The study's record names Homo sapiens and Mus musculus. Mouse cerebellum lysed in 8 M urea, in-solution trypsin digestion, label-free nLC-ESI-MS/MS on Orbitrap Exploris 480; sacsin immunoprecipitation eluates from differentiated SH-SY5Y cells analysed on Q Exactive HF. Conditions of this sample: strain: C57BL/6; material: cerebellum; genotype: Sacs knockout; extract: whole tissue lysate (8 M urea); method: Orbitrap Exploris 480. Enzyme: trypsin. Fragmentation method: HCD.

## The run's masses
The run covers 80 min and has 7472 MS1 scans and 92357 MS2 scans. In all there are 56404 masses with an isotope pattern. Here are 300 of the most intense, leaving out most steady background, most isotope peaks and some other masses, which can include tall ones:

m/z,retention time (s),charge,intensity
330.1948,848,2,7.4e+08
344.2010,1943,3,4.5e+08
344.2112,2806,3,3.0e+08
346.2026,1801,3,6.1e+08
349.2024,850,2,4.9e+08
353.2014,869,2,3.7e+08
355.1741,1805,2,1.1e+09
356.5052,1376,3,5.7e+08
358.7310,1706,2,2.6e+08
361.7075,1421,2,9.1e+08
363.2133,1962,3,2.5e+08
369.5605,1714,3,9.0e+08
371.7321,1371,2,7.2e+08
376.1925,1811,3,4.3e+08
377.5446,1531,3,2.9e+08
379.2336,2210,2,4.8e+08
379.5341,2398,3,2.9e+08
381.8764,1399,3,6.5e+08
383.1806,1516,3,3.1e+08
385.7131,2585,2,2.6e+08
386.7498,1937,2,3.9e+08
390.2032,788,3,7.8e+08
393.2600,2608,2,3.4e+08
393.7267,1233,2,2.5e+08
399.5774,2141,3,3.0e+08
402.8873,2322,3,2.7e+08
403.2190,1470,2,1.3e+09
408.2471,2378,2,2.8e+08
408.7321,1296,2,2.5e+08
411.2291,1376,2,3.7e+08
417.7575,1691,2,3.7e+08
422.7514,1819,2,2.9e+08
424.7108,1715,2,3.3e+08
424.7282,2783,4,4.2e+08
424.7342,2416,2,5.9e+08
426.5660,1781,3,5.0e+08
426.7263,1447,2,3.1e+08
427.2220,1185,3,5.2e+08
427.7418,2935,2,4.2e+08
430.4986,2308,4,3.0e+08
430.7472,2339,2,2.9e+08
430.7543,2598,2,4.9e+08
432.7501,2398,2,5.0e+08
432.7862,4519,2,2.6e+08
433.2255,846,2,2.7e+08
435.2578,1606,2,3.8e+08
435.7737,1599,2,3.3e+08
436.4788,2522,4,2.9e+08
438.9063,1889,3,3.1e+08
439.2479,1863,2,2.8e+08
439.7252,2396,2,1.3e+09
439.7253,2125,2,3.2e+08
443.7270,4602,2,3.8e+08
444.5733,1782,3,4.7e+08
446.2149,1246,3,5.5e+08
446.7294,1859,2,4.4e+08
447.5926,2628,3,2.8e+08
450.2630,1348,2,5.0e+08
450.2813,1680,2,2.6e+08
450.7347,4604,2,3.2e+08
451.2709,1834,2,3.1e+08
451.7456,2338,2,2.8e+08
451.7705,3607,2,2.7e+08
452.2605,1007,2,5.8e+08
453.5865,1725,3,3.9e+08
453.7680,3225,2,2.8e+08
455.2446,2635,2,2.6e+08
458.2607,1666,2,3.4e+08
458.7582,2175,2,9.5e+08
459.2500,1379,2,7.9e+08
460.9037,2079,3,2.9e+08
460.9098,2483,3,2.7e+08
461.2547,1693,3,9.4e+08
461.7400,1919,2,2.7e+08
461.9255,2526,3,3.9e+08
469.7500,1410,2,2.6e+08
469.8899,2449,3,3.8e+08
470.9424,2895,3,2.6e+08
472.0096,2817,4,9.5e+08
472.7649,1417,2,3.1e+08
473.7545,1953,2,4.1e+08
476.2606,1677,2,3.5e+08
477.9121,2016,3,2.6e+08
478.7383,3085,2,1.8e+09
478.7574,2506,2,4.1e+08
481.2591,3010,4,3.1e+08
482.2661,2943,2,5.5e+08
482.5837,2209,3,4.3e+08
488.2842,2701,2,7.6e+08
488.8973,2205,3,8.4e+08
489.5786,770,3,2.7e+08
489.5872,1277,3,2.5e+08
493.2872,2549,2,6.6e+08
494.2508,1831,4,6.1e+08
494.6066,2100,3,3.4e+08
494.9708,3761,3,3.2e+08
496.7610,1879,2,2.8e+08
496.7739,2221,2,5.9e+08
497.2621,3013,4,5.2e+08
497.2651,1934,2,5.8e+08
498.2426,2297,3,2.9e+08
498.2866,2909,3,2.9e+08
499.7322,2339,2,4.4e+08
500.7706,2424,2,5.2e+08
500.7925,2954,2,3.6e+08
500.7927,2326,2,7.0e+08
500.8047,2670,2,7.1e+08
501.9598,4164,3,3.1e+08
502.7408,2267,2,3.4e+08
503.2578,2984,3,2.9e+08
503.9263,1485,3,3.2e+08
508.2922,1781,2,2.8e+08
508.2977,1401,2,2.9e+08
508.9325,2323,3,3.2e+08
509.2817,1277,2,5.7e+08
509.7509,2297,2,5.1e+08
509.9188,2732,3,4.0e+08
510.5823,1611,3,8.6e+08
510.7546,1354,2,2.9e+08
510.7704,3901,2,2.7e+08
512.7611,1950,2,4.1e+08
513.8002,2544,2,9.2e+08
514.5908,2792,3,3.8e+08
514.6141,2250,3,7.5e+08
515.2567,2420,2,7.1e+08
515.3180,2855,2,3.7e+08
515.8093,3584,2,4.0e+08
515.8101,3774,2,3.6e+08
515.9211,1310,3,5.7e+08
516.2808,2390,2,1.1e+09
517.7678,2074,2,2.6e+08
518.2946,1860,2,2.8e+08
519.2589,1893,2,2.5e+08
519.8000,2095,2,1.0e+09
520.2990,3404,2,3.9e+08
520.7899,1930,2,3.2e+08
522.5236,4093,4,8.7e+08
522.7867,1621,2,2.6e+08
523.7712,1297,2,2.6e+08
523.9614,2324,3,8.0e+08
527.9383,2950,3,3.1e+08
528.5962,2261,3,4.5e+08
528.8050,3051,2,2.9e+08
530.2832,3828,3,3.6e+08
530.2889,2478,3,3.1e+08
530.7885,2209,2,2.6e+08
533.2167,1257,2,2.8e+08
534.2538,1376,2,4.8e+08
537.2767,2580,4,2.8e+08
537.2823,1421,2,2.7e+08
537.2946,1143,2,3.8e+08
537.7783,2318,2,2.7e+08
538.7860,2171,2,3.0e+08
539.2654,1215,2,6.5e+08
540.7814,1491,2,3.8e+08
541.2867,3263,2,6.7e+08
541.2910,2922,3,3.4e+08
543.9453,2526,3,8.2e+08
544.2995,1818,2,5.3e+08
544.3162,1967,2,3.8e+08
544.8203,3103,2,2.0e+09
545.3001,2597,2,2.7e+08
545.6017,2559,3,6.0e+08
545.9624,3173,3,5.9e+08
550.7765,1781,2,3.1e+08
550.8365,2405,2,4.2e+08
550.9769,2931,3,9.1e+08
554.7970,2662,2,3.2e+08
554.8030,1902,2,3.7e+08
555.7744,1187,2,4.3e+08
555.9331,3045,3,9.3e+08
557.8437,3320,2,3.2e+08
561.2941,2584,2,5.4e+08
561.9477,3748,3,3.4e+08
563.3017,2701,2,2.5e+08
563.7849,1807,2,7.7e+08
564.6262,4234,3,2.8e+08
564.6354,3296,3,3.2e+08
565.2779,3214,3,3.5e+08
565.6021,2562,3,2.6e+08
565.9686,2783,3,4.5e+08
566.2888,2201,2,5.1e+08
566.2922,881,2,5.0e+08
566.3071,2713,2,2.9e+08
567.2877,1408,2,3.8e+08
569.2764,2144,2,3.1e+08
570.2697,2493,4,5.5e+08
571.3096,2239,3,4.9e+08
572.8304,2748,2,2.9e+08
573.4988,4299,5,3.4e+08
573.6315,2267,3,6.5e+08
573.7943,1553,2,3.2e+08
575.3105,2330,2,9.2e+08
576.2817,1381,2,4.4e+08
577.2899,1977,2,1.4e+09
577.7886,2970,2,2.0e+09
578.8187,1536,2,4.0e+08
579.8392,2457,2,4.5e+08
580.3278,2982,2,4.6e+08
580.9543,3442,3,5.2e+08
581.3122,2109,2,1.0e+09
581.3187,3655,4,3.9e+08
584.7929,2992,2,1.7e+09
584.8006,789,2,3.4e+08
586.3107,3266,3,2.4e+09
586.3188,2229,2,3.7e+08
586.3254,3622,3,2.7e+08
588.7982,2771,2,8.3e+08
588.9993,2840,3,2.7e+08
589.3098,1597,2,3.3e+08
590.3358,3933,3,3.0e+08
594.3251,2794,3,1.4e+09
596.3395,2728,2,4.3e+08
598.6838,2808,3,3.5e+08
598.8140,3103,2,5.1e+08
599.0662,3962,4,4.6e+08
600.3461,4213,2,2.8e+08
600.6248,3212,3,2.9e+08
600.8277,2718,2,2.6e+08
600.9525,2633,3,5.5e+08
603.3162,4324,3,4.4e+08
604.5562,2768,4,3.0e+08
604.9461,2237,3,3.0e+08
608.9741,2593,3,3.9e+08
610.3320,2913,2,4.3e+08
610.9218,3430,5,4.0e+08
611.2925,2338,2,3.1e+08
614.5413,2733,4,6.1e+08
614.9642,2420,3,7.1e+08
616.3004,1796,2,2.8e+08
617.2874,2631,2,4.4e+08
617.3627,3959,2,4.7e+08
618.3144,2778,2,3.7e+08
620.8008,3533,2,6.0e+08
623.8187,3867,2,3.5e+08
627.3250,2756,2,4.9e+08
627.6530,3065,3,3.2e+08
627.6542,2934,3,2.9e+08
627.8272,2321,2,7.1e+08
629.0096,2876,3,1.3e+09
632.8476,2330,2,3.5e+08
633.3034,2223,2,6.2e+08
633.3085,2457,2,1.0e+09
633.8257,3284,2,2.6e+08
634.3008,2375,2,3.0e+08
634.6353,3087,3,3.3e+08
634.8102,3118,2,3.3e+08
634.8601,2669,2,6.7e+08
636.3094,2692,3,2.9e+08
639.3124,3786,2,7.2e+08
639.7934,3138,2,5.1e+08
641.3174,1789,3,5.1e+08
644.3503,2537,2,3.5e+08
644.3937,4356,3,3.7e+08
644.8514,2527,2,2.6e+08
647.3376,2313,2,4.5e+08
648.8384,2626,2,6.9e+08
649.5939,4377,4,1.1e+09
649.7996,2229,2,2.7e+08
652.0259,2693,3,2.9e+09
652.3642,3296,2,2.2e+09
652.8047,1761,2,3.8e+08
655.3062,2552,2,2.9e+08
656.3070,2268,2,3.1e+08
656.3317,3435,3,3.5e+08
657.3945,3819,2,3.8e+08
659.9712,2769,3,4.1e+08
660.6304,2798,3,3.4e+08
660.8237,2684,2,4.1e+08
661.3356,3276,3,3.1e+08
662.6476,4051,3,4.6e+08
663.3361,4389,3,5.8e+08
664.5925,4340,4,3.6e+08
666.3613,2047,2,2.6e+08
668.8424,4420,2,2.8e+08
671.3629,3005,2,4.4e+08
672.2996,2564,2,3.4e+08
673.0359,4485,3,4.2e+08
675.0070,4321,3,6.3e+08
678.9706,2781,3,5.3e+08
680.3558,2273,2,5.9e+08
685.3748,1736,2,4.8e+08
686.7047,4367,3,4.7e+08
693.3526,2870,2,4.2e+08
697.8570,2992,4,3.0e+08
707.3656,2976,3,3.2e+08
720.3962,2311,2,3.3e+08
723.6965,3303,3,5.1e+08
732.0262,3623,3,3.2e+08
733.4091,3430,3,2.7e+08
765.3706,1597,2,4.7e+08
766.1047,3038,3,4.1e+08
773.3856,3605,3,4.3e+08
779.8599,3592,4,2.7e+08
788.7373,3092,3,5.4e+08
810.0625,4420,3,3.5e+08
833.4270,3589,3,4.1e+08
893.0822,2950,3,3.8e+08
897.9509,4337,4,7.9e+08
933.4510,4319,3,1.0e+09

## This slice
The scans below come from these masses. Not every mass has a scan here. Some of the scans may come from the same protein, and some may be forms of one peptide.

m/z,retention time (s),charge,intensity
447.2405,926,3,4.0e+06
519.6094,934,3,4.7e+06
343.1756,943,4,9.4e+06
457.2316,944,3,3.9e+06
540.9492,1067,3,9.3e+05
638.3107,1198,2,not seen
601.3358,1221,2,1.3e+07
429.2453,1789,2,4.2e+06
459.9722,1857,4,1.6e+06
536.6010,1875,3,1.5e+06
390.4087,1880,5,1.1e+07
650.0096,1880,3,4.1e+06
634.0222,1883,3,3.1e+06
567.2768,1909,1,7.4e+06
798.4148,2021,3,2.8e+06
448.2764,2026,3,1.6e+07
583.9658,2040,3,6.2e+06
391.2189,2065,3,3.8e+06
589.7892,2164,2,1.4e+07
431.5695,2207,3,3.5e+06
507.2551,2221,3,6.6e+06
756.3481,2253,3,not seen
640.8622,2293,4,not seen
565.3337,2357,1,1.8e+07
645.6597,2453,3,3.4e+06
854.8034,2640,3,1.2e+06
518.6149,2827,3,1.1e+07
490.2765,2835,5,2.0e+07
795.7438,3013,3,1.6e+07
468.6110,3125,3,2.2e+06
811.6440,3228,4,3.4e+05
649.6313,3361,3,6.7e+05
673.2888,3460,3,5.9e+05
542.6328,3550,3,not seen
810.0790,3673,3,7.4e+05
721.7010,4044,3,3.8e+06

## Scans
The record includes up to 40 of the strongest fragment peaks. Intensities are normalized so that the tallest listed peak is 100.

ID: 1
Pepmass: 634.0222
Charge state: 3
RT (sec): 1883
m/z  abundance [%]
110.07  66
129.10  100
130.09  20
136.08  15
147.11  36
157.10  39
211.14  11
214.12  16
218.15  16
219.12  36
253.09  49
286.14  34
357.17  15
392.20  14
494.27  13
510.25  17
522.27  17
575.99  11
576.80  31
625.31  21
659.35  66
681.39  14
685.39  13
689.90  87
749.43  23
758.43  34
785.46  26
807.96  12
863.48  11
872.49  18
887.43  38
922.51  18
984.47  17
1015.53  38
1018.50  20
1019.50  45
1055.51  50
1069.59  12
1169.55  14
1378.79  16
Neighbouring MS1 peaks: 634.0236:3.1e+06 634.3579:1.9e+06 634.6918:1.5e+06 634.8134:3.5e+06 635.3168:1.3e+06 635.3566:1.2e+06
Assignment: GVEVHPLVFHTNRGPIK (near certain)
From: GTP-binding nuclear protein Ran (Ran, P62827)
Assigned peaks: 110.07: imm. H, 129.10: a2+, 130.09: y1-NH3+, 147.11: y1+, 157.10: b2+, 211.14: internal-PL, 286.14: b3+, 494.27: a5+, 522.27: b5+, 681.39: y12-NH3++, 689.90: y12++, 749.43: y13-H2O++, 758.43: y13++, 785.46: y7+, 807.96: y14++, 863.48: y15-H2O++, 872.49: y15++, 922.51: y8+, 1069.59: y9+, 1378.79: y12+

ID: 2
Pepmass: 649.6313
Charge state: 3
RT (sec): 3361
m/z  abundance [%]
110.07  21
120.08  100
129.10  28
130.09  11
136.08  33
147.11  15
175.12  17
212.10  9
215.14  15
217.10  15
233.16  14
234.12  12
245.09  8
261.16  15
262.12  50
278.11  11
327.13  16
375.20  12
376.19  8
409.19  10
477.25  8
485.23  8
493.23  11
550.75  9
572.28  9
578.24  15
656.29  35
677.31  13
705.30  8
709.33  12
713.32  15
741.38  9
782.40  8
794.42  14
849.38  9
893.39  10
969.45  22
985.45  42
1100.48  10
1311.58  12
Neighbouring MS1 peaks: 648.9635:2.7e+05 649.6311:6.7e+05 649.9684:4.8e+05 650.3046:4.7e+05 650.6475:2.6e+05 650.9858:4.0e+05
Assignment: FNFLNPNDP(+15.99)YHAYYR (likely); else FNFLNPNDPYH(+15.99)AYYR (long shot)
The fragments leave the site open.
From: Splicing factor 3A subunit 1 (Sf3a1, Q8K4Z5), if the peptide is right
Assigned peaks, taking the likeliest candidate: 110.07: imm. H, 120.08: imm. F, 136.08: imm. Y, 175.12: y1+, 212.10: internal-NP, 233.16: internal-FL-CO, 234.12: a2+, 245.09: b2-NH3+, 261.16: internal-FL, 262.12: b2+, 327.13: internal-PND, 375.20: internal-NFL, 409.19: b3+, 493.23: y7++, 550.75: y8++, 572.28: y4+, 656.29: y10++, 709.33: y5+, 713.32: y11++, 985.45: y7+, 1100.48: y8+, 1311.58: y10+

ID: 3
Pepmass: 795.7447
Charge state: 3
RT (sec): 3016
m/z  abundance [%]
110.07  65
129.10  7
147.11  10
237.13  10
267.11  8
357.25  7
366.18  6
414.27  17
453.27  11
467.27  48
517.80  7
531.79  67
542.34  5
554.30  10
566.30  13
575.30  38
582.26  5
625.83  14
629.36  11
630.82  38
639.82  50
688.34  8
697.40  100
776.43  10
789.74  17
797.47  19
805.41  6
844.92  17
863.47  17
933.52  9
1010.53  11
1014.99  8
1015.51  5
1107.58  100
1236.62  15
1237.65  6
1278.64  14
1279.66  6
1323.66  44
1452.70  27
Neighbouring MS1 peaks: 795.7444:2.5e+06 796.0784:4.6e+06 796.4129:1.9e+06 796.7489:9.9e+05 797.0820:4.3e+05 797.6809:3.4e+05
Assignment: IRGAALDVHESEPFSFSQGPLK (near certain)
From: C-terminal-binding protein 1 (Ctbp1, O88712)
Assigned peaks: 110.07: imm. H, 129.10: y1-H2O+, 147.11: y1+, 237.13: internal-VH, 267.11: internal-HE, 357.25: y3+, 366.18: internal-VHE, 414.27: y4+, 467.27: b9++, 531.79: b10++, 554.30: y10++, 566.30: b11-H2O++, 575.30: b11++, 629.36: y6+, 630.82: b12-H2O++, 639.82: b12++, 688.34: b13++, 697.40: b7+, 776.43: y7+, 789.74: precursor-H2O+++, 805.41: b15++, 844.92: y15++, 863.47: y8+, 933.52: b9+, 1010.53: y9+, 1014.99: b19++, 1107.58: y10+, 1236.62: y11+, 1278.64: b12+, 1323.66: y12+, 1452.70: y13+

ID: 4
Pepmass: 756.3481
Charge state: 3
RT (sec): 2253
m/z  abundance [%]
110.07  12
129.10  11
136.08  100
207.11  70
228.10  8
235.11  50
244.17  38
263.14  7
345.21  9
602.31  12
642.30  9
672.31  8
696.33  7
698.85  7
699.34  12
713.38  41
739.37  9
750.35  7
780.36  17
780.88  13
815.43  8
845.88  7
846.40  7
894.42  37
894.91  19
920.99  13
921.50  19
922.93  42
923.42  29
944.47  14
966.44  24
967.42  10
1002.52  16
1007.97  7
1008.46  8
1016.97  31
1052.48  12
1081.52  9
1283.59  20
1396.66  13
Assignment: YATSGPMYLSDHENVGAETPK (near certain)
From: ELKS/Rab6-interacting/CAST family member 1 (Erc1, Q99MI1)
Assigned peaks: 110.07: imm. H, 129.10: y1-H2O+, 136.08: imm. Y, 207.11: a2+, 235.11: b2+, 244.17: y2+, 345.21: y3+, 602.31: y6+, 642.30: y12++, 698.85: y13++, 750.35: precursor-H2O+++, 780.36: y14++, 815.43: y8+, 845.88: y15++, 894.42: y16++, 922.93: y17++, 944.47: y9+, 966.44: y18++, 1007.97: y19-H2O++, 1008.46: y19-NH3++, 1016.97: y19++, 1052.48: y20++, 1081.52: y10+, 1283.59: y12+, 1396.66: y13+

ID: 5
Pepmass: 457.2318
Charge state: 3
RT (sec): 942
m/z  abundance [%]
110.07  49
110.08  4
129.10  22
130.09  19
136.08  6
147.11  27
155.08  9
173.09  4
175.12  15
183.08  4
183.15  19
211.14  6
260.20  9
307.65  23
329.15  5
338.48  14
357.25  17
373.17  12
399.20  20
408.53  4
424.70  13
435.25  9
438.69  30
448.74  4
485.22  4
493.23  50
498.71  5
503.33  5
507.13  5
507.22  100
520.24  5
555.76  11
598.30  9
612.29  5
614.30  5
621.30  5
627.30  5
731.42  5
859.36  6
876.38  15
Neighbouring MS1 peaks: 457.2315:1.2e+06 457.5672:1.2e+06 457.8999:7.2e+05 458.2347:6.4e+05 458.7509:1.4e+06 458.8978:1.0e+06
Assignment: RRGEDMMHPLK (near certain)
From: DnaJ homolog subfamily A member 2 (Dnaja2, Q9QYJ0)
Assigned peaks: 110.07: imm. H, 129.10: y1-H2O+, 130.09: y1-NH3+, 147.11: y1+, 183.15: internal-PL-CO, 211.14: internal-PL, 260.20: y2+, 307.65: b5++, 357.25: y3+, 373.17: b6++, 438.69: b7++, 498.71: b8-NH3++, 507.22: b8++, 520.24: y9-H2O++, 555.76: b9++, 612.29: b10++, 614.30: b5+, 859.36: b7-NH3+, 876.38: b7+

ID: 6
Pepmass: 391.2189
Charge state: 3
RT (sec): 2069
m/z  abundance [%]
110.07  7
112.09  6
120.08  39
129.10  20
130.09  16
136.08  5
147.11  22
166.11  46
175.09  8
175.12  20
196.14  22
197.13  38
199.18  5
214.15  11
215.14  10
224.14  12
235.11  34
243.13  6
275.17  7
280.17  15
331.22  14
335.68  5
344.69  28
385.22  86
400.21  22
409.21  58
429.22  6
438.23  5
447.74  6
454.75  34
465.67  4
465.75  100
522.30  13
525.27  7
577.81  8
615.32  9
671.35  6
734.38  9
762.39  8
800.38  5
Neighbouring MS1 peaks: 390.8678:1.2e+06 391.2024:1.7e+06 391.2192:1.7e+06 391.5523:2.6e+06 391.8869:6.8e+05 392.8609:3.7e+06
Assignment: QLLEELDRR (near certain)
From: Glutamate receptor 4 (Gria4, Q9Z2W8)
Assigned peaks: 112.09: imm. R-NH3, 166.11: y2++, 175.12: y1+, 214.15: a2+, 215.14: internal-LE-CO, 224.14: b2-H2O+, 243.13: internal-LE, 280.17: y4++, 331.22: y2+, 335.68: y5-H2O++, 344.69: y5++, 385.22: precursor-H2O+++, 400.21: y6-H2O++, 409.21: y6++, 429.22: y3-NH3+, 465.75: y7++, 522.30: y8++, 671.35: y5-NH3+

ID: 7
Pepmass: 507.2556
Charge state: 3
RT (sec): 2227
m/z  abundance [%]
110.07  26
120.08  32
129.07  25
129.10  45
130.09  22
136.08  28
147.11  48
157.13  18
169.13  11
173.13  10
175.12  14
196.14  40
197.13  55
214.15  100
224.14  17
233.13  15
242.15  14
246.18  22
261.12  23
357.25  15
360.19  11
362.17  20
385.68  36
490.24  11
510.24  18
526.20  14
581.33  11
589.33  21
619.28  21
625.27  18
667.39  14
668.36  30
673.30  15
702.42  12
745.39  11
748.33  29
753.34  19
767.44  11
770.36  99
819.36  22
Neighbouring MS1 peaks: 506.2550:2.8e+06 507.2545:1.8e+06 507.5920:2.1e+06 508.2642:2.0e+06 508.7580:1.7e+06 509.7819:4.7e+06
Assignment: SWHDVQVSTAYVK (near certain)
From: Tumor protein D54 (Tpd52l2, Q9CYZ2)
Assigned peaks: 110.07: imm. H, 129.10: y1-H2O+, 130.09: y1-NH3+, 136.08: imm. Y, 147.11: y1+, 246.18: y2+, 526.20: b4+, 581.33: y5+, 625.27: b5+, 668.36: y6+, 753.34: b6+, 767.44: y7+

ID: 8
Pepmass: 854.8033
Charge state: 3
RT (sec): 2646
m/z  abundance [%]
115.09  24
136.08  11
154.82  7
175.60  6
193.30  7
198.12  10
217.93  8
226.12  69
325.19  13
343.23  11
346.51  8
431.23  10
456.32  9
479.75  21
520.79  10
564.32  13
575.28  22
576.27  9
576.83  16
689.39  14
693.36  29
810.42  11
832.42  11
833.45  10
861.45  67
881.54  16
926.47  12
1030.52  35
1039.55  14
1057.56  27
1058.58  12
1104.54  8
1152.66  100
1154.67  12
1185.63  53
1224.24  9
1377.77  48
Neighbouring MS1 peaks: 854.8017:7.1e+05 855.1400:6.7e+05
Assignment: LLEHAEPAPVQPQPSSPQTVLPVK (very likely)
From: Ubiquitin-protein ligase E3B (Ube3b, Q9ES34)
Assigned peaks: 198.12: internal-QP-CO, 226.12: internal-QP, 325.19: internal-PVQ, 343.23: y3+, 431.23: b8++, 456.32: y4+, 479.75: b9++, 564.32: b5+, 576.83: y11++, 689.39: y13++, 693.36: b6+, 832.42: b16-H2O++, 833.45: a8+, 861.45: b8+, 881.54: y8+, 1039.55: b10-H2O+, 1057.56: b10+, 1152.66: y11+, 1185.63: b11+, 1377.77: y13+

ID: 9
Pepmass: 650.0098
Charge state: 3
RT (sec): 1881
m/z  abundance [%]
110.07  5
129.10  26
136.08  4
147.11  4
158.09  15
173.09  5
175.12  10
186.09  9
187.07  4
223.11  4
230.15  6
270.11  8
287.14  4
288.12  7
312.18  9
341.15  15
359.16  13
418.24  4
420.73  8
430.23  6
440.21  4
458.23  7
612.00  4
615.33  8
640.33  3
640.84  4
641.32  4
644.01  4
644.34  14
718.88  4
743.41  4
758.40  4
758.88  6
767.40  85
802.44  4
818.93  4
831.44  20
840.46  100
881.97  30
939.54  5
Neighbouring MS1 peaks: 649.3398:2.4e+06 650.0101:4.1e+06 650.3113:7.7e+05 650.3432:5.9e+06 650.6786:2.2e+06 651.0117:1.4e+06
Assignment: NATKPSRDWGPALLEHR (near certain)
From: Sodium- and chloride-dependent glycine transporter 1 (Slc6a9, P28571)
Assigned peaks: 110.07: imm. H, 158.09: a2+, 173.09: internal-AT, 175.12: y1+, 186.09: b2+, 230.15: internal-TK, 270.11: b3-NH3+, 287.14: b3+, 312.18: y2+, 418.24: y7++, 612.00: y16+++, 641.32: b12++, 644.01: precursor-H2O+++, 644.34: precursor-NH3+++, 718.88: y12++, 758.40: y13-H2O++, 758.88: y13-NH3++, 767.40: y13++, 818.93: b15++, 831.44: y14++, 881.97: y15++

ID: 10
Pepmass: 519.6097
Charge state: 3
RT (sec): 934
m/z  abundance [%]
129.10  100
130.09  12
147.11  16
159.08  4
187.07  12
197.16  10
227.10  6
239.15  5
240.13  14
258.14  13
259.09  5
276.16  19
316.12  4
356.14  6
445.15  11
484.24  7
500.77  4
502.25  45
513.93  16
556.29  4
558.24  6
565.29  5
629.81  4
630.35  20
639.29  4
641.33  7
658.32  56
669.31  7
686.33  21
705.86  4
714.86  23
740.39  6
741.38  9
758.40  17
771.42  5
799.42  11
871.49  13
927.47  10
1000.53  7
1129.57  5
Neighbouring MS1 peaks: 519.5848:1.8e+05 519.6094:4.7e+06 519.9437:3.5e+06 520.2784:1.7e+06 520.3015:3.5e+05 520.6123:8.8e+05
Assignment: KIGEEEIQKPEEK (near certain)
From: Splicing factor 3A subunit 1 (Sf3a1, Q8K4Z5)
Assigned peaks: 129.10: y1-H2O+, 130.09: y1-NH3+, 147.11: y1+, 159.08: internal-GE-CO, 187.07: internal-GE, 227.10: internal-PE, 258.14: y2-H2O+, 259.09: internal-EE, 276.16: y2+, 316.12: internal-GEE, 356.14: internal-PEE, 445.15: internal-GEEE, 484.24: y4-H2O+, 500.77: y8++, 502.25: y4+, 513.93: precursor-NH3+++, 556.29: y9-H2O++, 565.29: y9++, 629.81: y10++, 630.35: y5+, 641.33: b11++, 658.32: y11++, 669.31: b6-NH3+, 686.33: b6+, 705.86: b12++, 714.86: y12++, 740.39: y6-H2O+, 741.38: y6-NH3+, 758.40: y6+, 771.42: a7+, 799.42: b7+, 871.49: y7+, 927.47: b8+, 1000.53: y8+, 1129.57: y9+

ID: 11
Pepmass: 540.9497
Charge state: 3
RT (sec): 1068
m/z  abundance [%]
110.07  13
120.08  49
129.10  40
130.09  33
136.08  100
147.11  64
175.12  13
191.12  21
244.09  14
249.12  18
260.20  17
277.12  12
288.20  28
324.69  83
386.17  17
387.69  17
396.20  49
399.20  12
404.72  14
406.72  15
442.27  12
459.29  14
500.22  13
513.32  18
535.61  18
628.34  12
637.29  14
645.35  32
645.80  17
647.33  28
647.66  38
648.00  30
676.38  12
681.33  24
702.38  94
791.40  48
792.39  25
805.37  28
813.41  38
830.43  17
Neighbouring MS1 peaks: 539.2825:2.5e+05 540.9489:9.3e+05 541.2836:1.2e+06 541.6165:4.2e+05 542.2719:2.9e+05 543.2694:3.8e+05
Assignment: KRDIYDQGGEQAIK (near certain)
From: DnaJ homolog subfamily A member 4 (Dnaja4, Q9JMC3)
Assigned peaks: 129.10: y1-H2O+, 130.09: y1-NH3+, 136.08: imm. Y, 147.11: y1+, 244.09: internal-DQ, 260.20: y2+, 386.17: internal-GEQA, 387.69: b6-NH3++, 396.20: b6++, 406.72: y8-H2O++, 442.27: y4-NH3+, 459.29: y4+, 513.32: b4+, 637.29: b11-NH3++, 645.35: y6+, 645.80: b11++, 676.38: b5+, 681.33: b12++, 702.38: y7+, 791.40: b6+, 813.41: y8-NH3+, 830.43: y8+

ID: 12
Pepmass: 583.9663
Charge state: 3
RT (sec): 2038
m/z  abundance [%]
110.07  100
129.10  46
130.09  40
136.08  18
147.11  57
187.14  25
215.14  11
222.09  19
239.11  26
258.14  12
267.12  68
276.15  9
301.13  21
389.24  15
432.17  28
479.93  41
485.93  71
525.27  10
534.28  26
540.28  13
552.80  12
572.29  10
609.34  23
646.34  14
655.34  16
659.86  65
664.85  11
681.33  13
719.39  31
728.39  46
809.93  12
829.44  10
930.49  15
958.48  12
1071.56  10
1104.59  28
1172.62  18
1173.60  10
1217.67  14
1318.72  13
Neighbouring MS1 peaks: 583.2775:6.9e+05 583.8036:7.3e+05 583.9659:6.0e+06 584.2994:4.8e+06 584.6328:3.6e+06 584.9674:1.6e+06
Assignment: MYHTITLTREDLEK (near certain)
From: C-terminal-binding protein 1 (Ctbp1, O88712) (or a close relative)
Assigned peaks: 110.07: imm. H, 129.10: y1-H2O+, 130.09: y1-NH3+, 136.08: imm. Y, 147.11: y1+, 187.14: internal-TI-CO, 215.14: internal-TI, 239.11: internal-HT, 258.14: y2-H2O+, 267.12: b4++, 276.15: y2+, 301.13: internal-YH, 389.24: y3+, 432.17: b3+, 485.93: y12+++, 540.28: y13+++, 552.80: y9++, 609.34: y10++, 659.86: y11++, 681.33: b11++, 719.39: y12-H2O++, 728.39: y12++, 809.93: y13++, 1104.59: y9+, 1217.67: y10+, 1318.72: y11+

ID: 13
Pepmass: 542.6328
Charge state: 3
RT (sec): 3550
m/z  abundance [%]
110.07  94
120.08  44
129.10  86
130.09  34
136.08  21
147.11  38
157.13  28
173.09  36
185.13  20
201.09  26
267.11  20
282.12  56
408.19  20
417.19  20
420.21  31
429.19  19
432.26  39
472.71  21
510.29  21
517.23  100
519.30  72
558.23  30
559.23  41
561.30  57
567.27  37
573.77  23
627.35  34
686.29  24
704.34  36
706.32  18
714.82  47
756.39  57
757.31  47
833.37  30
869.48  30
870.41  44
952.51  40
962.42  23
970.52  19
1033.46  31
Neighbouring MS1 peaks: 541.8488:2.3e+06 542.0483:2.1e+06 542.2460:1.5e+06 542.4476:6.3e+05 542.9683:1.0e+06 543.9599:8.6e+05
Assignment: no reliable match

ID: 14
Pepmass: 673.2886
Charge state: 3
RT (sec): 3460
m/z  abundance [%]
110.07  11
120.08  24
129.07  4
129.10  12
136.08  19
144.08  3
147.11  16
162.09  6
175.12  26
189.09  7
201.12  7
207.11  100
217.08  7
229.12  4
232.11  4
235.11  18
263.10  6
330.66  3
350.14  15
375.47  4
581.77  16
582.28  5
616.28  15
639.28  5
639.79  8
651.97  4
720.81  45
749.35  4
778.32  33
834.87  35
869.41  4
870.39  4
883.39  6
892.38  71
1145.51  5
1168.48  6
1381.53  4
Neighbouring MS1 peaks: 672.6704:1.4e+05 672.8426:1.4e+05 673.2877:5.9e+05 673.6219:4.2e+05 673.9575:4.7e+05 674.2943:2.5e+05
Assignment: SFDLDYDFQRDYYDR (near certain)
From: Heterogeneous nuclear ribonucleoproteins C1/C2 (Hnrnpc, Q9Z204)
Assigned peaks: 120.08: imm. F, 136.08: imm. Y, 175.12: y1+, 201.12: internal-DL-CO, 207.11: a2+, 229.12: internal-DL, 235.11: b2+, 263.10: internal-FD, 350.14: b3+, 581.77: y8++, 616.28: y4+, 639.28: y9++, 720.81: y10++, 778.32: y11++, 834.87: y12++, 892.38: y13++, 1145.51: y8-NH3+

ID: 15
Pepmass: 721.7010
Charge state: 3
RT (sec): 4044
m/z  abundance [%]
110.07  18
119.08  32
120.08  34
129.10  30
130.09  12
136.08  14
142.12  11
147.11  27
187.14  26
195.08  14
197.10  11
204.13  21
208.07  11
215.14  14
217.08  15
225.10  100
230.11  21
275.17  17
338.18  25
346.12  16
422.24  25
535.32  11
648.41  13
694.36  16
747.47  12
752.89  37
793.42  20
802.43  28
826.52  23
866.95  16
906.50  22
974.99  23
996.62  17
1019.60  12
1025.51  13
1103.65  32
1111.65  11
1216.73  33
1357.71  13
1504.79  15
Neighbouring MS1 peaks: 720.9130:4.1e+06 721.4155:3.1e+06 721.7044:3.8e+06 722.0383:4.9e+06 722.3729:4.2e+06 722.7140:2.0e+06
Assignment: LTSEEVFDMDGIPRVDVLK (near certain)
From: Serine/threonine-protein phosphatase 2B catalytic subunit beta isoform (Ppp3cb, P48453)
Assigned peaks: 120.08: imm. F, 129.10: y1-H2O+, 130.09: y1-NH3+, 147.11: y1+, 187.14: a2+, 215.14: b2+, 346.12: internal-SEE, 752.89: y13++, 793.42: y14-H2O++, 802.43: y14++, 826.52: y7+, 866.95: y15++, 974.99: y17++, 996.62: y9+, 1025.51: y18++, 1111.65: y10+, 1357.71: y12+, 1504.79: y13+
Apparently also in the isolation window: SHIDQLVLIFAGK [z=2] - 204.13: y2+, 225.10: b2+, 275.17: y3+, 338.18: b3+, 422.24: y4+, 535.32: y5+, 648.41: y6+, 694.36: b6+, 747.47: y7+, 906.50: b8+, 1103.65: y10+, 1216.73: y11+

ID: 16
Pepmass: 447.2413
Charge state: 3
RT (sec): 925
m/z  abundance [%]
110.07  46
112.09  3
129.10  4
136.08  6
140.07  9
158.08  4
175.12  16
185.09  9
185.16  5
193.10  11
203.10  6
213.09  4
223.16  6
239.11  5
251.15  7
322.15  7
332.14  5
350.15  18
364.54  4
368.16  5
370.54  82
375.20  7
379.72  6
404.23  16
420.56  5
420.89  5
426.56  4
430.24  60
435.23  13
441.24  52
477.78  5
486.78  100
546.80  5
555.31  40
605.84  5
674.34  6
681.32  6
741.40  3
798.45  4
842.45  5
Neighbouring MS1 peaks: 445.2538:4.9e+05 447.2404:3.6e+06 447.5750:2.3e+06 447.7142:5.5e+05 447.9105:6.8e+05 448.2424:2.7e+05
Assignment: ETHLTNLRAER (near certain)
From: ELKS/Rab6-interacting/CAST family member 1 (Erc1, Q99MI1)
Assigned peaks: 110.07: imm. H, 112.09: imm. R-NH3, 175.12: y1+, 203.10: a2+, 213.09: b2-H2O+, 223.16: internal-HL-CO, 239.11: internal-TH, 251.15: internal-HL, 350.15: b3-H2O+, 368.16: b3+, 370.54: y9+++, 375.20: y3+, 379.72: y6++, 404.23: y10+++, 430.24: y7++, 441.24: precursor-H2O+++, 477.78: y8-H2O++, 486.78: y8++, 546.80: y9-NH3++, 555.31: y9++, 605.84: y10++, 741.40: y6-NH3+, 842.45: y7-NH3+

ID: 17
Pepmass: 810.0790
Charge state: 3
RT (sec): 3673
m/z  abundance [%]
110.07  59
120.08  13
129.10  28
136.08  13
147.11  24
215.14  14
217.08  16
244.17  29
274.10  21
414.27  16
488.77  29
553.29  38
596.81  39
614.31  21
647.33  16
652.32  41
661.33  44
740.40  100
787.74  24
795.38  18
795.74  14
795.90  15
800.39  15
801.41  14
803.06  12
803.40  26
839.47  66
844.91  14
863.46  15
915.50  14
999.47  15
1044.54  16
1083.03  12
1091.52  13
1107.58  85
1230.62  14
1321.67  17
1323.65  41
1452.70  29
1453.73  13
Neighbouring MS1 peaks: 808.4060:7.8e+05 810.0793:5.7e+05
Assignment: unidentified

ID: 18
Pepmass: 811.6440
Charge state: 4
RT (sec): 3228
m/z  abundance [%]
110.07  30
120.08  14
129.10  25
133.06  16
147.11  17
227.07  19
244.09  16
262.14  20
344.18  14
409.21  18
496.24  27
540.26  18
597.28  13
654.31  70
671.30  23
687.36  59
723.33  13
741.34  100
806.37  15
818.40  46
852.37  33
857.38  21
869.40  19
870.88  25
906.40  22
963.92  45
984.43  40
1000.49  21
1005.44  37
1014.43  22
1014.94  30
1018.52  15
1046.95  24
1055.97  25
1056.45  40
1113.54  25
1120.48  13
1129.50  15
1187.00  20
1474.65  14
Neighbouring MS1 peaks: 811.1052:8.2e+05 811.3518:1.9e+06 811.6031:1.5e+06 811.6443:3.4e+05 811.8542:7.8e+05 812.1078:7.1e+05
Assignment: AADGPGDRFIIGESQAGEQPTQTVMPGQVMR (toss-up)
From: Gephyrin (Gphn, Q8BUV3), if the peptide is right
Assigned peaks: 120.08: imm. F, 344.18: y6++, 687.36: y6+, 818.40: y7+, 869.40: b9-H2O+, 1000.49: b10+, 1018.52: y9+
Apparently also in the isolation window: MTVAHMWFDNQIHEADTTEDQSGTSFDK [z=4] - 147.11: y1+, 262.14: y2+, 409.21: y3+, 496.24: y4+, 540.26: b5+, 597.28: y5+, 654.31: y6+, 671.30: b6+, 741.34: y7+, 857.38: b7+, 984.43: y9+

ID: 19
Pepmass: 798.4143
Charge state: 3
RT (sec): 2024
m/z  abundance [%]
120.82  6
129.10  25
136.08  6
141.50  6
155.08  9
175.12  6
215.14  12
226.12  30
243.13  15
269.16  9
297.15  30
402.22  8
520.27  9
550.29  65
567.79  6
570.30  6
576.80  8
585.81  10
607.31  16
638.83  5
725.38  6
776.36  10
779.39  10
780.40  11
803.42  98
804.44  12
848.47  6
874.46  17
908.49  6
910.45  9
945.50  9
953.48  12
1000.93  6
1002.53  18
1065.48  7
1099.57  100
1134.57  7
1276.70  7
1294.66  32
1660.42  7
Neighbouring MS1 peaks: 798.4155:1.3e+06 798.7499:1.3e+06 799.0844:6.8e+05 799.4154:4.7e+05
Assignment: ELVKEPLGNDGAAPGAAPVSGSAASK (very likely)
From: Vacuolar protein sorting-associated protein 11 homolog (Vps11, Q91W86)
Assigned peaks: 129.10: y1-H2O+, 155.08: internal-PG, 215.14: a2+, 226.12: internal-APG, 243.13: b2+, 297.15: internal-GAAP, 402.22: y9++, 520.27: y6+, 550.29: y13++, 567.79: b11-H2O++, 576.80: b11++, 585.81: y14++, 607.31: y7+, 638.83: b13-H2O++, 803.42: y9+, 874.46: y10+, 945.50: y11+, 953.48: y22-H2O++, 1002.53: y12+, 1099.57: y13+, 1134.57: b11-H2O+, 1294.66: b13+

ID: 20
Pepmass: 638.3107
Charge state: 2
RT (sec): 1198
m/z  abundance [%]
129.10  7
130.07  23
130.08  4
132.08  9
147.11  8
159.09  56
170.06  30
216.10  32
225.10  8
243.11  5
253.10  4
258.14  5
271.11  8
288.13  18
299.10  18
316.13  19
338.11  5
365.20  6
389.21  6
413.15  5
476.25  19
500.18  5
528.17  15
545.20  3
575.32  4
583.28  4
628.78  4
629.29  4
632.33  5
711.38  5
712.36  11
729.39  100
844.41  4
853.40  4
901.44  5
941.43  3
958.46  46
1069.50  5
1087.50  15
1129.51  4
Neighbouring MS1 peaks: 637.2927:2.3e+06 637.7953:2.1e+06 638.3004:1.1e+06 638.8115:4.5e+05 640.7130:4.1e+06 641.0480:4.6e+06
Assignment: MHLREGEFEK (toss-up)
From: COP9 signalosome complex subunit 2 (Cops2, P61202), if the peptide is right
Assigned peaks: 129.10: y1-H2O+, 130.08: y1-NH3+, 147.11: y1+, 258.14: y2-H2O+, 853.40: b7+, 1129.51: b9+

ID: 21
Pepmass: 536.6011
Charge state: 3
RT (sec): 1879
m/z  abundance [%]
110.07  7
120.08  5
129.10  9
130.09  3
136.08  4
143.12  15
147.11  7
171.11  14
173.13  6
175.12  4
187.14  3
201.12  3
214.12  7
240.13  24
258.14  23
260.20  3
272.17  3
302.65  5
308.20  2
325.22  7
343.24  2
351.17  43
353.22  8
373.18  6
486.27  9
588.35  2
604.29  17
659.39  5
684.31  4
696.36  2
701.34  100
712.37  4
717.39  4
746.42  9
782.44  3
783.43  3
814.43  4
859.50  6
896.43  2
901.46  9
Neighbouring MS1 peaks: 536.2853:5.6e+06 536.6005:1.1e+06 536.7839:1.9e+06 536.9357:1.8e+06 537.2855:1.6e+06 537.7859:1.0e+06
Assignment: RTDIPEAEDVYATK (very likely)
From: Leucine-rich repeat LGI family member 4 (Lgi4, Q8K1S1)
Assigned peaks: 129.10: y1-H2O+, 130.09: y1-NH3+, 136.08: imm. Y, 147.11: y1+, 373.18: b3+, 486.27: b4+, 696.36: y6+, 712.37: b6+, 896.43: y8+
Apparently also in the isolation window: GLSLPPAC(+57.02)TR [z=2] - 171.11: b2+, 175.12: y1+, 258.14: b3+, 604.29: y5+, 701.34: y6+, 814.43: y7+, 901.46: y8+

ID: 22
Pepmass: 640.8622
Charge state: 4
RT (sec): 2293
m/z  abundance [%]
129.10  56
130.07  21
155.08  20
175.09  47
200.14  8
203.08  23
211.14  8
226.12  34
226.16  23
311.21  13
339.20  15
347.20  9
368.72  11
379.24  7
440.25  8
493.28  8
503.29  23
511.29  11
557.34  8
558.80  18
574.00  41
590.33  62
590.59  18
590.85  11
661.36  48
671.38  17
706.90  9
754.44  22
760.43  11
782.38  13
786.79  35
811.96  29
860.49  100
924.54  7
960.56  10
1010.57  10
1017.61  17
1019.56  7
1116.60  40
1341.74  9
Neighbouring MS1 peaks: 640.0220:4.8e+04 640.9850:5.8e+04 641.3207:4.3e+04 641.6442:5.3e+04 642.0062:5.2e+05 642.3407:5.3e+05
Assignment: MAPGALTAKPPLAPKPGTTVASGVTAR (near certain)
From: TBC1 domain family member 10B (Tbc1d10b, Q8BHL3)
Assigned peaks: 155.08: internal-PG, 175.09: a2+, 200.14: internal-AK, 203.08: b2+, 211.14: internal-PL, 226.12: internal-APG, 226.16: internal-KP, 339.20: internal-PGAL, 347.20: y3+, 379.24: internal-PPLA, 440.25: internal-PGALT, 503.29: y5+, 511.29: internal-PGALTA, 558.80: y12++, 574.00: y18+++, 590.33: y6+, 661.36: y7+, 671.38: y14++, 706.90: y15++, 754.44: y24+++, 760.43: y8+, 786.79: y25+++, 811.96: y17++, 860.49: y18++, 924.54: y19++, 1010.57: y21++, 1116.60: y12+, 1341.74: y14+

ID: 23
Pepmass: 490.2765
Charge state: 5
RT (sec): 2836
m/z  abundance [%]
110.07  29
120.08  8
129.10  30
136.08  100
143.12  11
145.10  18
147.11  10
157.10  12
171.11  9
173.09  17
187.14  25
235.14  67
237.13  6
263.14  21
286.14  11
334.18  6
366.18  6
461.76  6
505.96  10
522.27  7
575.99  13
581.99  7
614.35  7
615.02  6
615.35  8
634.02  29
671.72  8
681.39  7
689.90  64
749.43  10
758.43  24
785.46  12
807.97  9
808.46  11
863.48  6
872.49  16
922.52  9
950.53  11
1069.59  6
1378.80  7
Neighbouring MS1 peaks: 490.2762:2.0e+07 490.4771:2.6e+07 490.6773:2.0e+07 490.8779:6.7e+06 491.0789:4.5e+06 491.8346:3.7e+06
Compared with scan 1, the neutral mass is about 547.30 Da heavier. Shared peaks include that scan's y1+, y7+, y8+, y13++, y14++ and y15++.
Assignment: YVATLGVEVHPLVFHTNRGPIK (near certain)
From: GTP-binding nuclear protein Ran (Ran, P62827)
Assigned peaks: 110.07: imm. H, 120.08: imm. F, 129.10: y1-H2O+, 136.08: imm. Y, 143.12: internal-VA-CO, 145.10: internal-AT-CO, 147.11: y1+, 157.10: internal-GV, 171.11: internal-VA, 173.09: internal-AT, 235.14: a2+, 237.13: internal-VH, 263.14: b2+, 286.14: internal-GVE, 334.18: b3+, 366.18: internal-EVH, 461.76: y8++, 505.96: y13+++, 581.99: y15+++, 615.02: y16+++, 615.35: y16+++ 13C, 634.02: y17+++, 671.72: y18+++, 681.39: y12-NH3++, 749.43: y13-H2O++, 758.43: y13++, 785.46: y7+, 807.97: y14++, 808.46: y14++ 13C, 863.48: y15-H2O++, 872.49: y15++, 922.52: y8+, 950.53: y17++

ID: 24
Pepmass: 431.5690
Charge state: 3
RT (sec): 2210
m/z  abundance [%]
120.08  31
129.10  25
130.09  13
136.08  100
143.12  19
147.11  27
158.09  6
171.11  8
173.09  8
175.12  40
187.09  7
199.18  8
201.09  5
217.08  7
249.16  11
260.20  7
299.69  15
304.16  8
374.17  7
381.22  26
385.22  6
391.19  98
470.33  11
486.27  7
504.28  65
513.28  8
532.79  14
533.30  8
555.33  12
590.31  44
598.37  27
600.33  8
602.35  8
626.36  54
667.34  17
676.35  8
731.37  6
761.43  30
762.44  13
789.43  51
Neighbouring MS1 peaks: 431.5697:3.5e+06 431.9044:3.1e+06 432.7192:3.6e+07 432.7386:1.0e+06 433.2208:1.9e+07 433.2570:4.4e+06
Assignment: LDRIGAYLSER (near certain)
From: Protein EFR3 homolog B (Efr3b, Q6ZQ18)
Assigned peaks: 136.08: imm. Y, 143.12: internal-IG-CO, 158.09: y1-NH3+, 171.11: internal-IG, 175.12: y1+, 217.08: internal-SE, 304.16: y2+, 374.17: y3-NH3+, 385.22: b3+, 391.19: y3+, 486.27: y4-H2O+, 504.28: y4+, 532.79: y9++, 555.33: b5+, 590.31: y10++, 598.37: a6+, 626.36: b6+, 667.34: y5+, 761.43: a7+, 789.43: b7+

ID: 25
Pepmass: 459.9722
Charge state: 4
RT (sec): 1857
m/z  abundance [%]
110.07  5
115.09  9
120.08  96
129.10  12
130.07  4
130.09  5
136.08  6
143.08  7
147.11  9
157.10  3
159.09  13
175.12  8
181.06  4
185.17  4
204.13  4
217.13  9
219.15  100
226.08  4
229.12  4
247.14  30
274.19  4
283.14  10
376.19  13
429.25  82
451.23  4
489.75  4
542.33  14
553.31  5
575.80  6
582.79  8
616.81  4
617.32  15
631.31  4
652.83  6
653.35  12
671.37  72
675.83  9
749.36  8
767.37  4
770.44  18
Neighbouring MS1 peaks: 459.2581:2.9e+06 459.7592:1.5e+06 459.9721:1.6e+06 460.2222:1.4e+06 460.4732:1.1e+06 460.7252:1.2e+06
Assignment: QNPFWWTHQRHDGK (very likely)
From: Pre-mRNA-processing-splicing factor 8 (Prpf8, Q99PV0)
Assigned peaks: 110.07: imm. H, 120.08: imm. F, 129.10: y1-H2O+, 130.09: y1-NH3+, 147.11: y1+, 159.09: imm. W, 204.13: y2+, 226.08: b2-NH3+, 489.75: y8++, 582.79: y9++, 675.83: y10++, 749.36: y11++
Apparently also in the isolation window: FVEIPGQK [z=2] - 247.14: b2+, 376.19: b3+, 429.25: y4+, 542.33: y5+, 671.37: y6+, 770.44: y7+

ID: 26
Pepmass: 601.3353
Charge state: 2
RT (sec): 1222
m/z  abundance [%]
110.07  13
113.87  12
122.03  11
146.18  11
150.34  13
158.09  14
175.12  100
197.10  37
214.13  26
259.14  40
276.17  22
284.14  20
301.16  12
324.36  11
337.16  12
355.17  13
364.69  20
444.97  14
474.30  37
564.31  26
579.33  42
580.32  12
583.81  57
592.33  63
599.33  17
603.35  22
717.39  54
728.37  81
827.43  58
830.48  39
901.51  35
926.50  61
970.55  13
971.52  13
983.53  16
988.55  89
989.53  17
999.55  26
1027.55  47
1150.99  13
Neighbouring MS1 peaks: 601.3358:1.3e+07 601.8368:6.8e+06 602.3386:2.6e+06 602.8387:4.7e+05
Assignment: GRSAINEVVTR (near certain)
From: Large ribosomal subunit protein eL31 (Rpl31, P62900)
Assigned peaks: 158.09: y1-NH3+, 175.12: y1+, 197.10: b2-NH3+, 214.13: b2+, 259.14: y2-NH3+, 276.17: y2+, 284.14: b3-NH3+, 301.16: b3+, 355.17: b4-NH3+, 364.69: b7++, 474.30: y4+, 564.31: y10-NH3++, 592.33: precursor-H2O++, 599.33: b6+, 603.35: y5+, 717.39: y6+, 728.37: b7+, 827.43: b8+, 830.48: y7+, 901.51: y8+, 926.50: b9+, 970.55: y9-H2O+, 971.52: y9-NH3+, 988.55: y9+, 999.55: a10+, 1027.55: b10+

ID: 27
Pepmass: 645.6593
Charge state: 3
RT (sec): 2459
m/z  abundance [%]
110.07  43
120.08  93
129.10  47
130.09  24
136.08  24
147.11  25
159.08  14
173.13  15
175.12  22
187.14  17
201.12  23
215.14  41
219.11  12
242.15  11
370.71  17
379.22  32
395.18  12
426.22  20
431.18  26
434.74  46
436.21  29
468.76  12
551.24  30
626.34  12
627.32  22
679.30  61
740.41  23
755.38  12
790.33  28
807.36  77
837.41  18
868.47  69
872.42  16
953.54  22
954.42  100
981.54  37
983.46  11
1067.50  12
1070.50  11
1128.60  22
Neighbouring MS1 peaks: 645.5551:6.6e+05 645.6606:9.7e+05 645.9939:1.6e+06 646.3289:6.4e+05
Assignment: IQRDLNQLFQQDSSSR (near certain)
From: ELKS/Rab6-interacting/CAST family member 1 (Erc1, Q99MI1)
Assigned peaks: 120.08: imm. F, 175.12: y1+, 242.15: b2+, 370.71: b6++, 395.18: y7-H2O++, 426.22: b7-NH3++, 434.74: b7++, 436.21: y4+, 551.24: y5+, 679.30: y6+, 740.41: b6+, 790.33: y7-NH3+, 807.36: y7+, 837.41: b14++, 868.47: b7+, 872.42: b15-NH3++, 953.54: a8+, 954.42: y8+, 981.54: b8+, 1067.50: y9+, 1128.60: b9+

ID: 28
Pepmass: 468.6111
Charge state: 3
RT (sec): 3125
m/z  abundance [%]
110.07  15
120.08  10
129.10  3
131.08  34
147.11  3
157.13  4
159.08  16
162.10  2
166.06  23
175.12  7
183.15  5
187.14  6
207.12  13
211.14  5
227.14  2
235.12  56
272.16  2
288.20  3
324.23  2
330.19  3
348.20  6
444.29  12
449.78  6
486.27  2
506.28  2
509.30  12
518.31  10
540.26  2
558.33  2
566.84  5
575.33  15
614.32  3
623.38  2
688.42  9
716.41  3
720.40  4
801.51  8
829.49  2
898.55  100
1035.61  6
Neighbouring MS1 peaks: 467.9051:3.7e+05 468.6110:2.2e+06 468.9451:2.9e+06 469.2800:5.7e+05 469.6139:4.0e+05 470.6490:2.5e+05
Assignment: SAIPHPLIMGVIR (near certain)
From: COP9 signalosome complex subunit 2 (Cops2, P61202)
Assigned peaks: 110.07: imm. H, 131.08: a2+, 159.08: b2+, 175.12: y1+, 183.15: internal-IP-CO, 207.12: internal-PH-CO, 211.14: internal-IP, 235.12: internal-PH, 272.16: b3+, 288.20: y2+, 324.23: internal-PLI, 348.20: internal-IPH, 444.29: y4+, 449.78: y8++, 506.28: b5+, 518.31: y9++, 566.84: y10++, 575.33: y5+, 623.38: y11++, 688.42: y6+, 716.41: b7+, 801.51: y7+, 829.49: b8+, 898.55: y8+, 1035.61: y9+

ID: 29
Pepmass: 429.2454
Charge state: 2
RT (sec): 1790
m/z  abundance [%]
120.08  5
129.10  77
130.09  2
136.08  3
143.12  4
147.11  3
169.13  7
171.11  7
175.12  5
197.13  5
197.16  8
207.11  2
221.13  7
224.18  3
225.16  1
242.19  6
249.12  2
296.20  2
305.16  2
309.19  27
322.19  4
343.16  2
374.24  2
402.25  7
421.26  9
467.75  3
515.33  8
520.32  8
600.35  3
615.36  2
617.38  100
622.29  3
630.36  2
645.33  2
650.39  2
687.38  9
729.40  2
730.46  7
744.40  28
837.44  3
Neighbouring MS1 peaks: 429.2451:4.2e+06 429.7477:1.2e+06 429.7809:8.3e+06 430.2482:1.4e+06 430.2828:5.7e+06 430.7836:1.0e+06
Assignment: LGGDLGARV (near certain)
From: Transmembrane protein 200B (Tmem200b, D3Z0P8)
Assigned peaks: 143.12: a2+, 171.11: b2+, 343.16: b4+, 402.25: y4+, 515.33: y5+, 630.36: y6+, 687.38: y7+, 744.40: y8+

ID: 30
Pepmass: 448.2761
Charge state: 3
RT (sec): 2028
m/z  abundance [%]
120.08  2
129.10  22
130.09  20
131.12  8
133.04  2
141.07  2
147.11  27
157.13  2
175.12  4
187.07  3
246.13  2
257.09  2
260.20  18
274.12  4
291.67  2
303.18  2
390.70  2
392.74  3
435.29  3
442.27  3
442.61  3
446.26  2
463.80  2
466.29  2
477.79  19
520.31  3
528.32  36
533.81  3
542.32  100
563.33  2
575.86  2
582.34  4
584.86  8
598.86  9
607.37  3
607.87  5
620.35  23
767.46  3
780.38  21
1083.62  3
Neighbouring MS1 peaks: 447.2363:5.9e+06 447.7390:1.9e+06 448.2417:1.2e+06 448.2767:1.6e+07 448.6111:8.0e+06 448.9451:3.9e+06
Assignment: RRLGLSTLGELK (very likely)
From: Tumor protein D54 (Tpd52l2, Q9CYZ2)
Assigned peaks: 129.10: y1-H2O+, 130.09: y1-NH3+, 147.11: y1+, 187.07: internal-GE, 260.20: y2+, 392.74: b7++, 442.27: precursor-H2O+++, 442.61: precursor-NH3+++, 446.26: y4+, 466.29: b4-NH3+, 477.79: b9++, 542.32: b10++, 584.86: y11-H2O++, 598.86: b11++, 767.46: b7-NH3+, 1083.62: b10+

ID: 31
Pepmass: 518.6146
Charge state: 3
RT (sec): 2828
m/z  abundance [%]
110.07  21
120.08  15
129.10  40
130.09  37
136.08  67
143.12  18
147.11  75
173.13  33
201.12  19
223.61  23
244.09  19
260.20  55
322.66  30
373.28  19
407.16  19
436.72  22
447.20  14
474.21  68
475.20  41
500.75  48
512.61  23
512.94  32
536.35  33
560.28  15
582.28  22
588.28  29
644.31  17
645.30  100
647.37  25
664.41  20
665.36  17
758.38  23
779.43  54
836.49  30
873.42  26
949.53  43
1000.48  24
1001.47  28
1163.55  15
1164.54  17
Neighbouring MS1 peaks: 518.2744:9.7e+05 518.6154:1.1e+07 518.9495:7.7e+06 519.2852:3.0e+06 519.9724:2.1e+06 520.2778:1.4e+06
Assignment: QPEHLGLDQYIIK (near certain)
From: Calcium uptake protein 1, mitochondrial (Micu1, Q8VCX5)
Assigned peaks: 110.07: imm. H, 129.10: y1-H2O+, 130.09: y1-NH3+, 136.08: imm. Y, 147.11: y1+, 244.09: internal-DQ, 260.20: y2+, 322.66: b6-H2O++, 373.28: y3+, 407.16: internal-DQY, 436.72: b8-H2O++, 474.21: b4-H2O+, 475.20: b4-NH3+, 500.75: b9-H2O++, 512.61: precursor-H2O+++, 512.94: precursor-NH3+++, 536.35: y4+, 582.28: b10-H2O++, 588.28: b5-NH3+, 644.31: b6-H2O+, 645.30: b6-NH3+, 647.37: y5-NH3+, 664.41: y5+, 758.38: b7-NH3+, 779.43: y6+, 873.42: b8-NH3+, 949.53: y8+, 1000.48: b9-H2O+, 1001.47: b9-NH3+, 1163.55: b10-H2O+, 1164.54: b10-NH3+

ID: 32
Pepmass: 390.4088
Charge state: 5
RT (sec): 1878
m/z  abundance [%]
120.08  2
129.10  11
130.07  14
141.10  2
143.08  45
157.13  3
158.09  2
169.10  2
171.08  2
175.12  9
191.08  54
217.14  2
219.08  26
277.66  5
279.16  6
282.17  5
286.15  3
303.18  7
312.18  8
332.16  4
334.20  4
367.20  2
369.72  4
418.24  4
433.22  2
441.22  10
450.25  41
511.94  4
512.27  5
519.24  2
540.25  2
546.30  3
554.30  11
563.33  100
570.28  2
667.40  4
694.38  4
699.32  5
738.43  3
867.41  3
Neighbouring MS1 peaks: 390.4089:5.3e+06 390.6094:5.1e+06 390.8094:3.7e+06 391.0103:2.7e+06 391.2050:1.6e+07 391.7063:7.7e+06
The same neutral mass as scan 9, at another charge and at about the same time. Recurring here: scan 9's y1+, y2+ and y7++.
Assignment: NATKPSRDWGPALLEHR (near certain)
From: Sodium- and chloride-dependent glycine transporter 1 (Slc6a9, P28571)
Assigned peaks: 158.09: a2+, 175.12: y1+, 277.66: y4++, 279.16: y7+++, 312.18: y2+, 334.20: y5++, 369.72: y6++, 418.24: y7++, 441.22: y3+, 511.94: y13+++, 512.27: y13+++ 13C, 554.30: y4+, 738.43: y6+

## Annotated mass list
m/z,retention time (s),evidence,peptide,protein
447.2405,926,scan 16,ETHLTNLRAER,Erc1
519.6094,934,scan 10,KIGEEEIQKPEEK,Sf3a1
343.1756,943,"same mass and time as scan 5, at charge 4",RRGEDMMHPLK,Dnaja2
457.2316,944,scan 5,RRGEDMMHPLK,Dnaja2
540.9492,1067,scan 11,KRDIYDQGGEQAIK,Dnaja4
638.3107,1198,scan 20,MHLREGEFEK (uncertain),"Cops2, if the peptide is right"
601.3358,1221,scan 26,GRSAINEVVTR,Rpl31
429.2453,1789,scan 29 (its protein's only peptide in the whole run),LGGDLGARV,Tmem200b (rests on one peptide)
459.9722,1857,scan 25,QNPFWWTHQRHDGK,Prpf8
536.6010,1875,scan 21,RTDIPEAEDVYATK,Lgi4
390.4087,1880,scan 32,NATKPSRDWGPALLEHR,Slc6a9
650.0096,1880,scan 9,NATKPSRDWGPALLEHR,Slc6a9
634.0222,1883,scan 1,GVEVHPLVFHTNRGPIK,Ran
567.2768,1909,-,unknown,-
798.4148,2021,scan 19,ELVKEPLGNDGAAPGAAPVSGSAASK,Vps11
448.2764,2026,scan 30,RRLGLSTLGELK,Tpd52l2
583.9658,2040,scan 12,MYHTITLTREDLEK,Ctbp1 (or a close relative)
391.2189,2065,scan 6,QLLEELDRR,Gria4
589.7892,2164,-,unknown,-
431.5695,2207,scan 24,LDRIGAYLSER,Efr3b
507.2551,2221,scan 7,SWHDVQVSTAYVK,Tpd52l2
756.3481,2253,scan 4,YATSGPMYLSDHENVGAETPK,Erc1
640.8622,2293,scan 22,MAPGALTAKPPLAPKPGTTVASGVTAR,Tbc1d10b
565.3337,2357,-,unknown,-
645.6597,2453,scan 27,IQRDLNQLFQQDSSSR,Erc1
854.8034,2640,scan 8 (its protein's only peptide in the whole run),LLEHAEPAPVQPQPSSPQTVLPVK,Ube3b (rests on one peptide)
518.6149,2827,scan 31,QPEHLGLDQYIIK,Micu1
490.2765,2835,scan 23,YVATLGVEVHPLVFHTNRGPIK,Ran
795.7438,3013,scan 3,IRGAALDVHESEPFSFSQGPLK,Ctbp1
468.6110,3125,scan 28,SAIPHPLIMGVIR,Cops2
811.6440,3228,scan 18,AADGPGDRFIIGESQAGEQPTQTVMPGQVMR (uncertain),"Gphn, if the peptide is right"
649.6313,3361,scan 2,FNFLNPNDP(+15.99)YHAYYR (uncertain),"Sf3a1, if the peptide is right"
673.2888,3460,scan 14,SFDLDYDFQRDYYDR,Hnrnpc
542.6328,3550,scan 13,unknown,-
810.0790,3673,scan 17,unknown,-
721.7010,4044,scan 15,LTSEEVFDMDGIPRVDVLK,Ppp3cb

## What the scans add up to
- Scans 1 and 23: 2 peptides of GTP-binding nuclear protein Ran (Ran, P62827). These scans cover residues 39-60 of its 216 residues.
- Scans 3 and 12: 2 peptides of C-terminal-binding protein 1 (Ctbp1, O88712). These scans cover residues 75-88 and 284-305 of its 441 residues. 1 of the peptides could also come from a close relative.
- Scans 4, 16 and 27: 3 peptides of ELKS/Rab6-interacting/CAST family member 1 (Erc1, Q99MI1). These scans cover residues 66-86, 238-253 and 910-920 of its 1120 residues.
- Scans 7 and 30: 2 peptides of Tumor protein D54 (Tpd52l2, Q9CYZ2). These scans cover residues 79-90 and 96-108 of its 220 residues.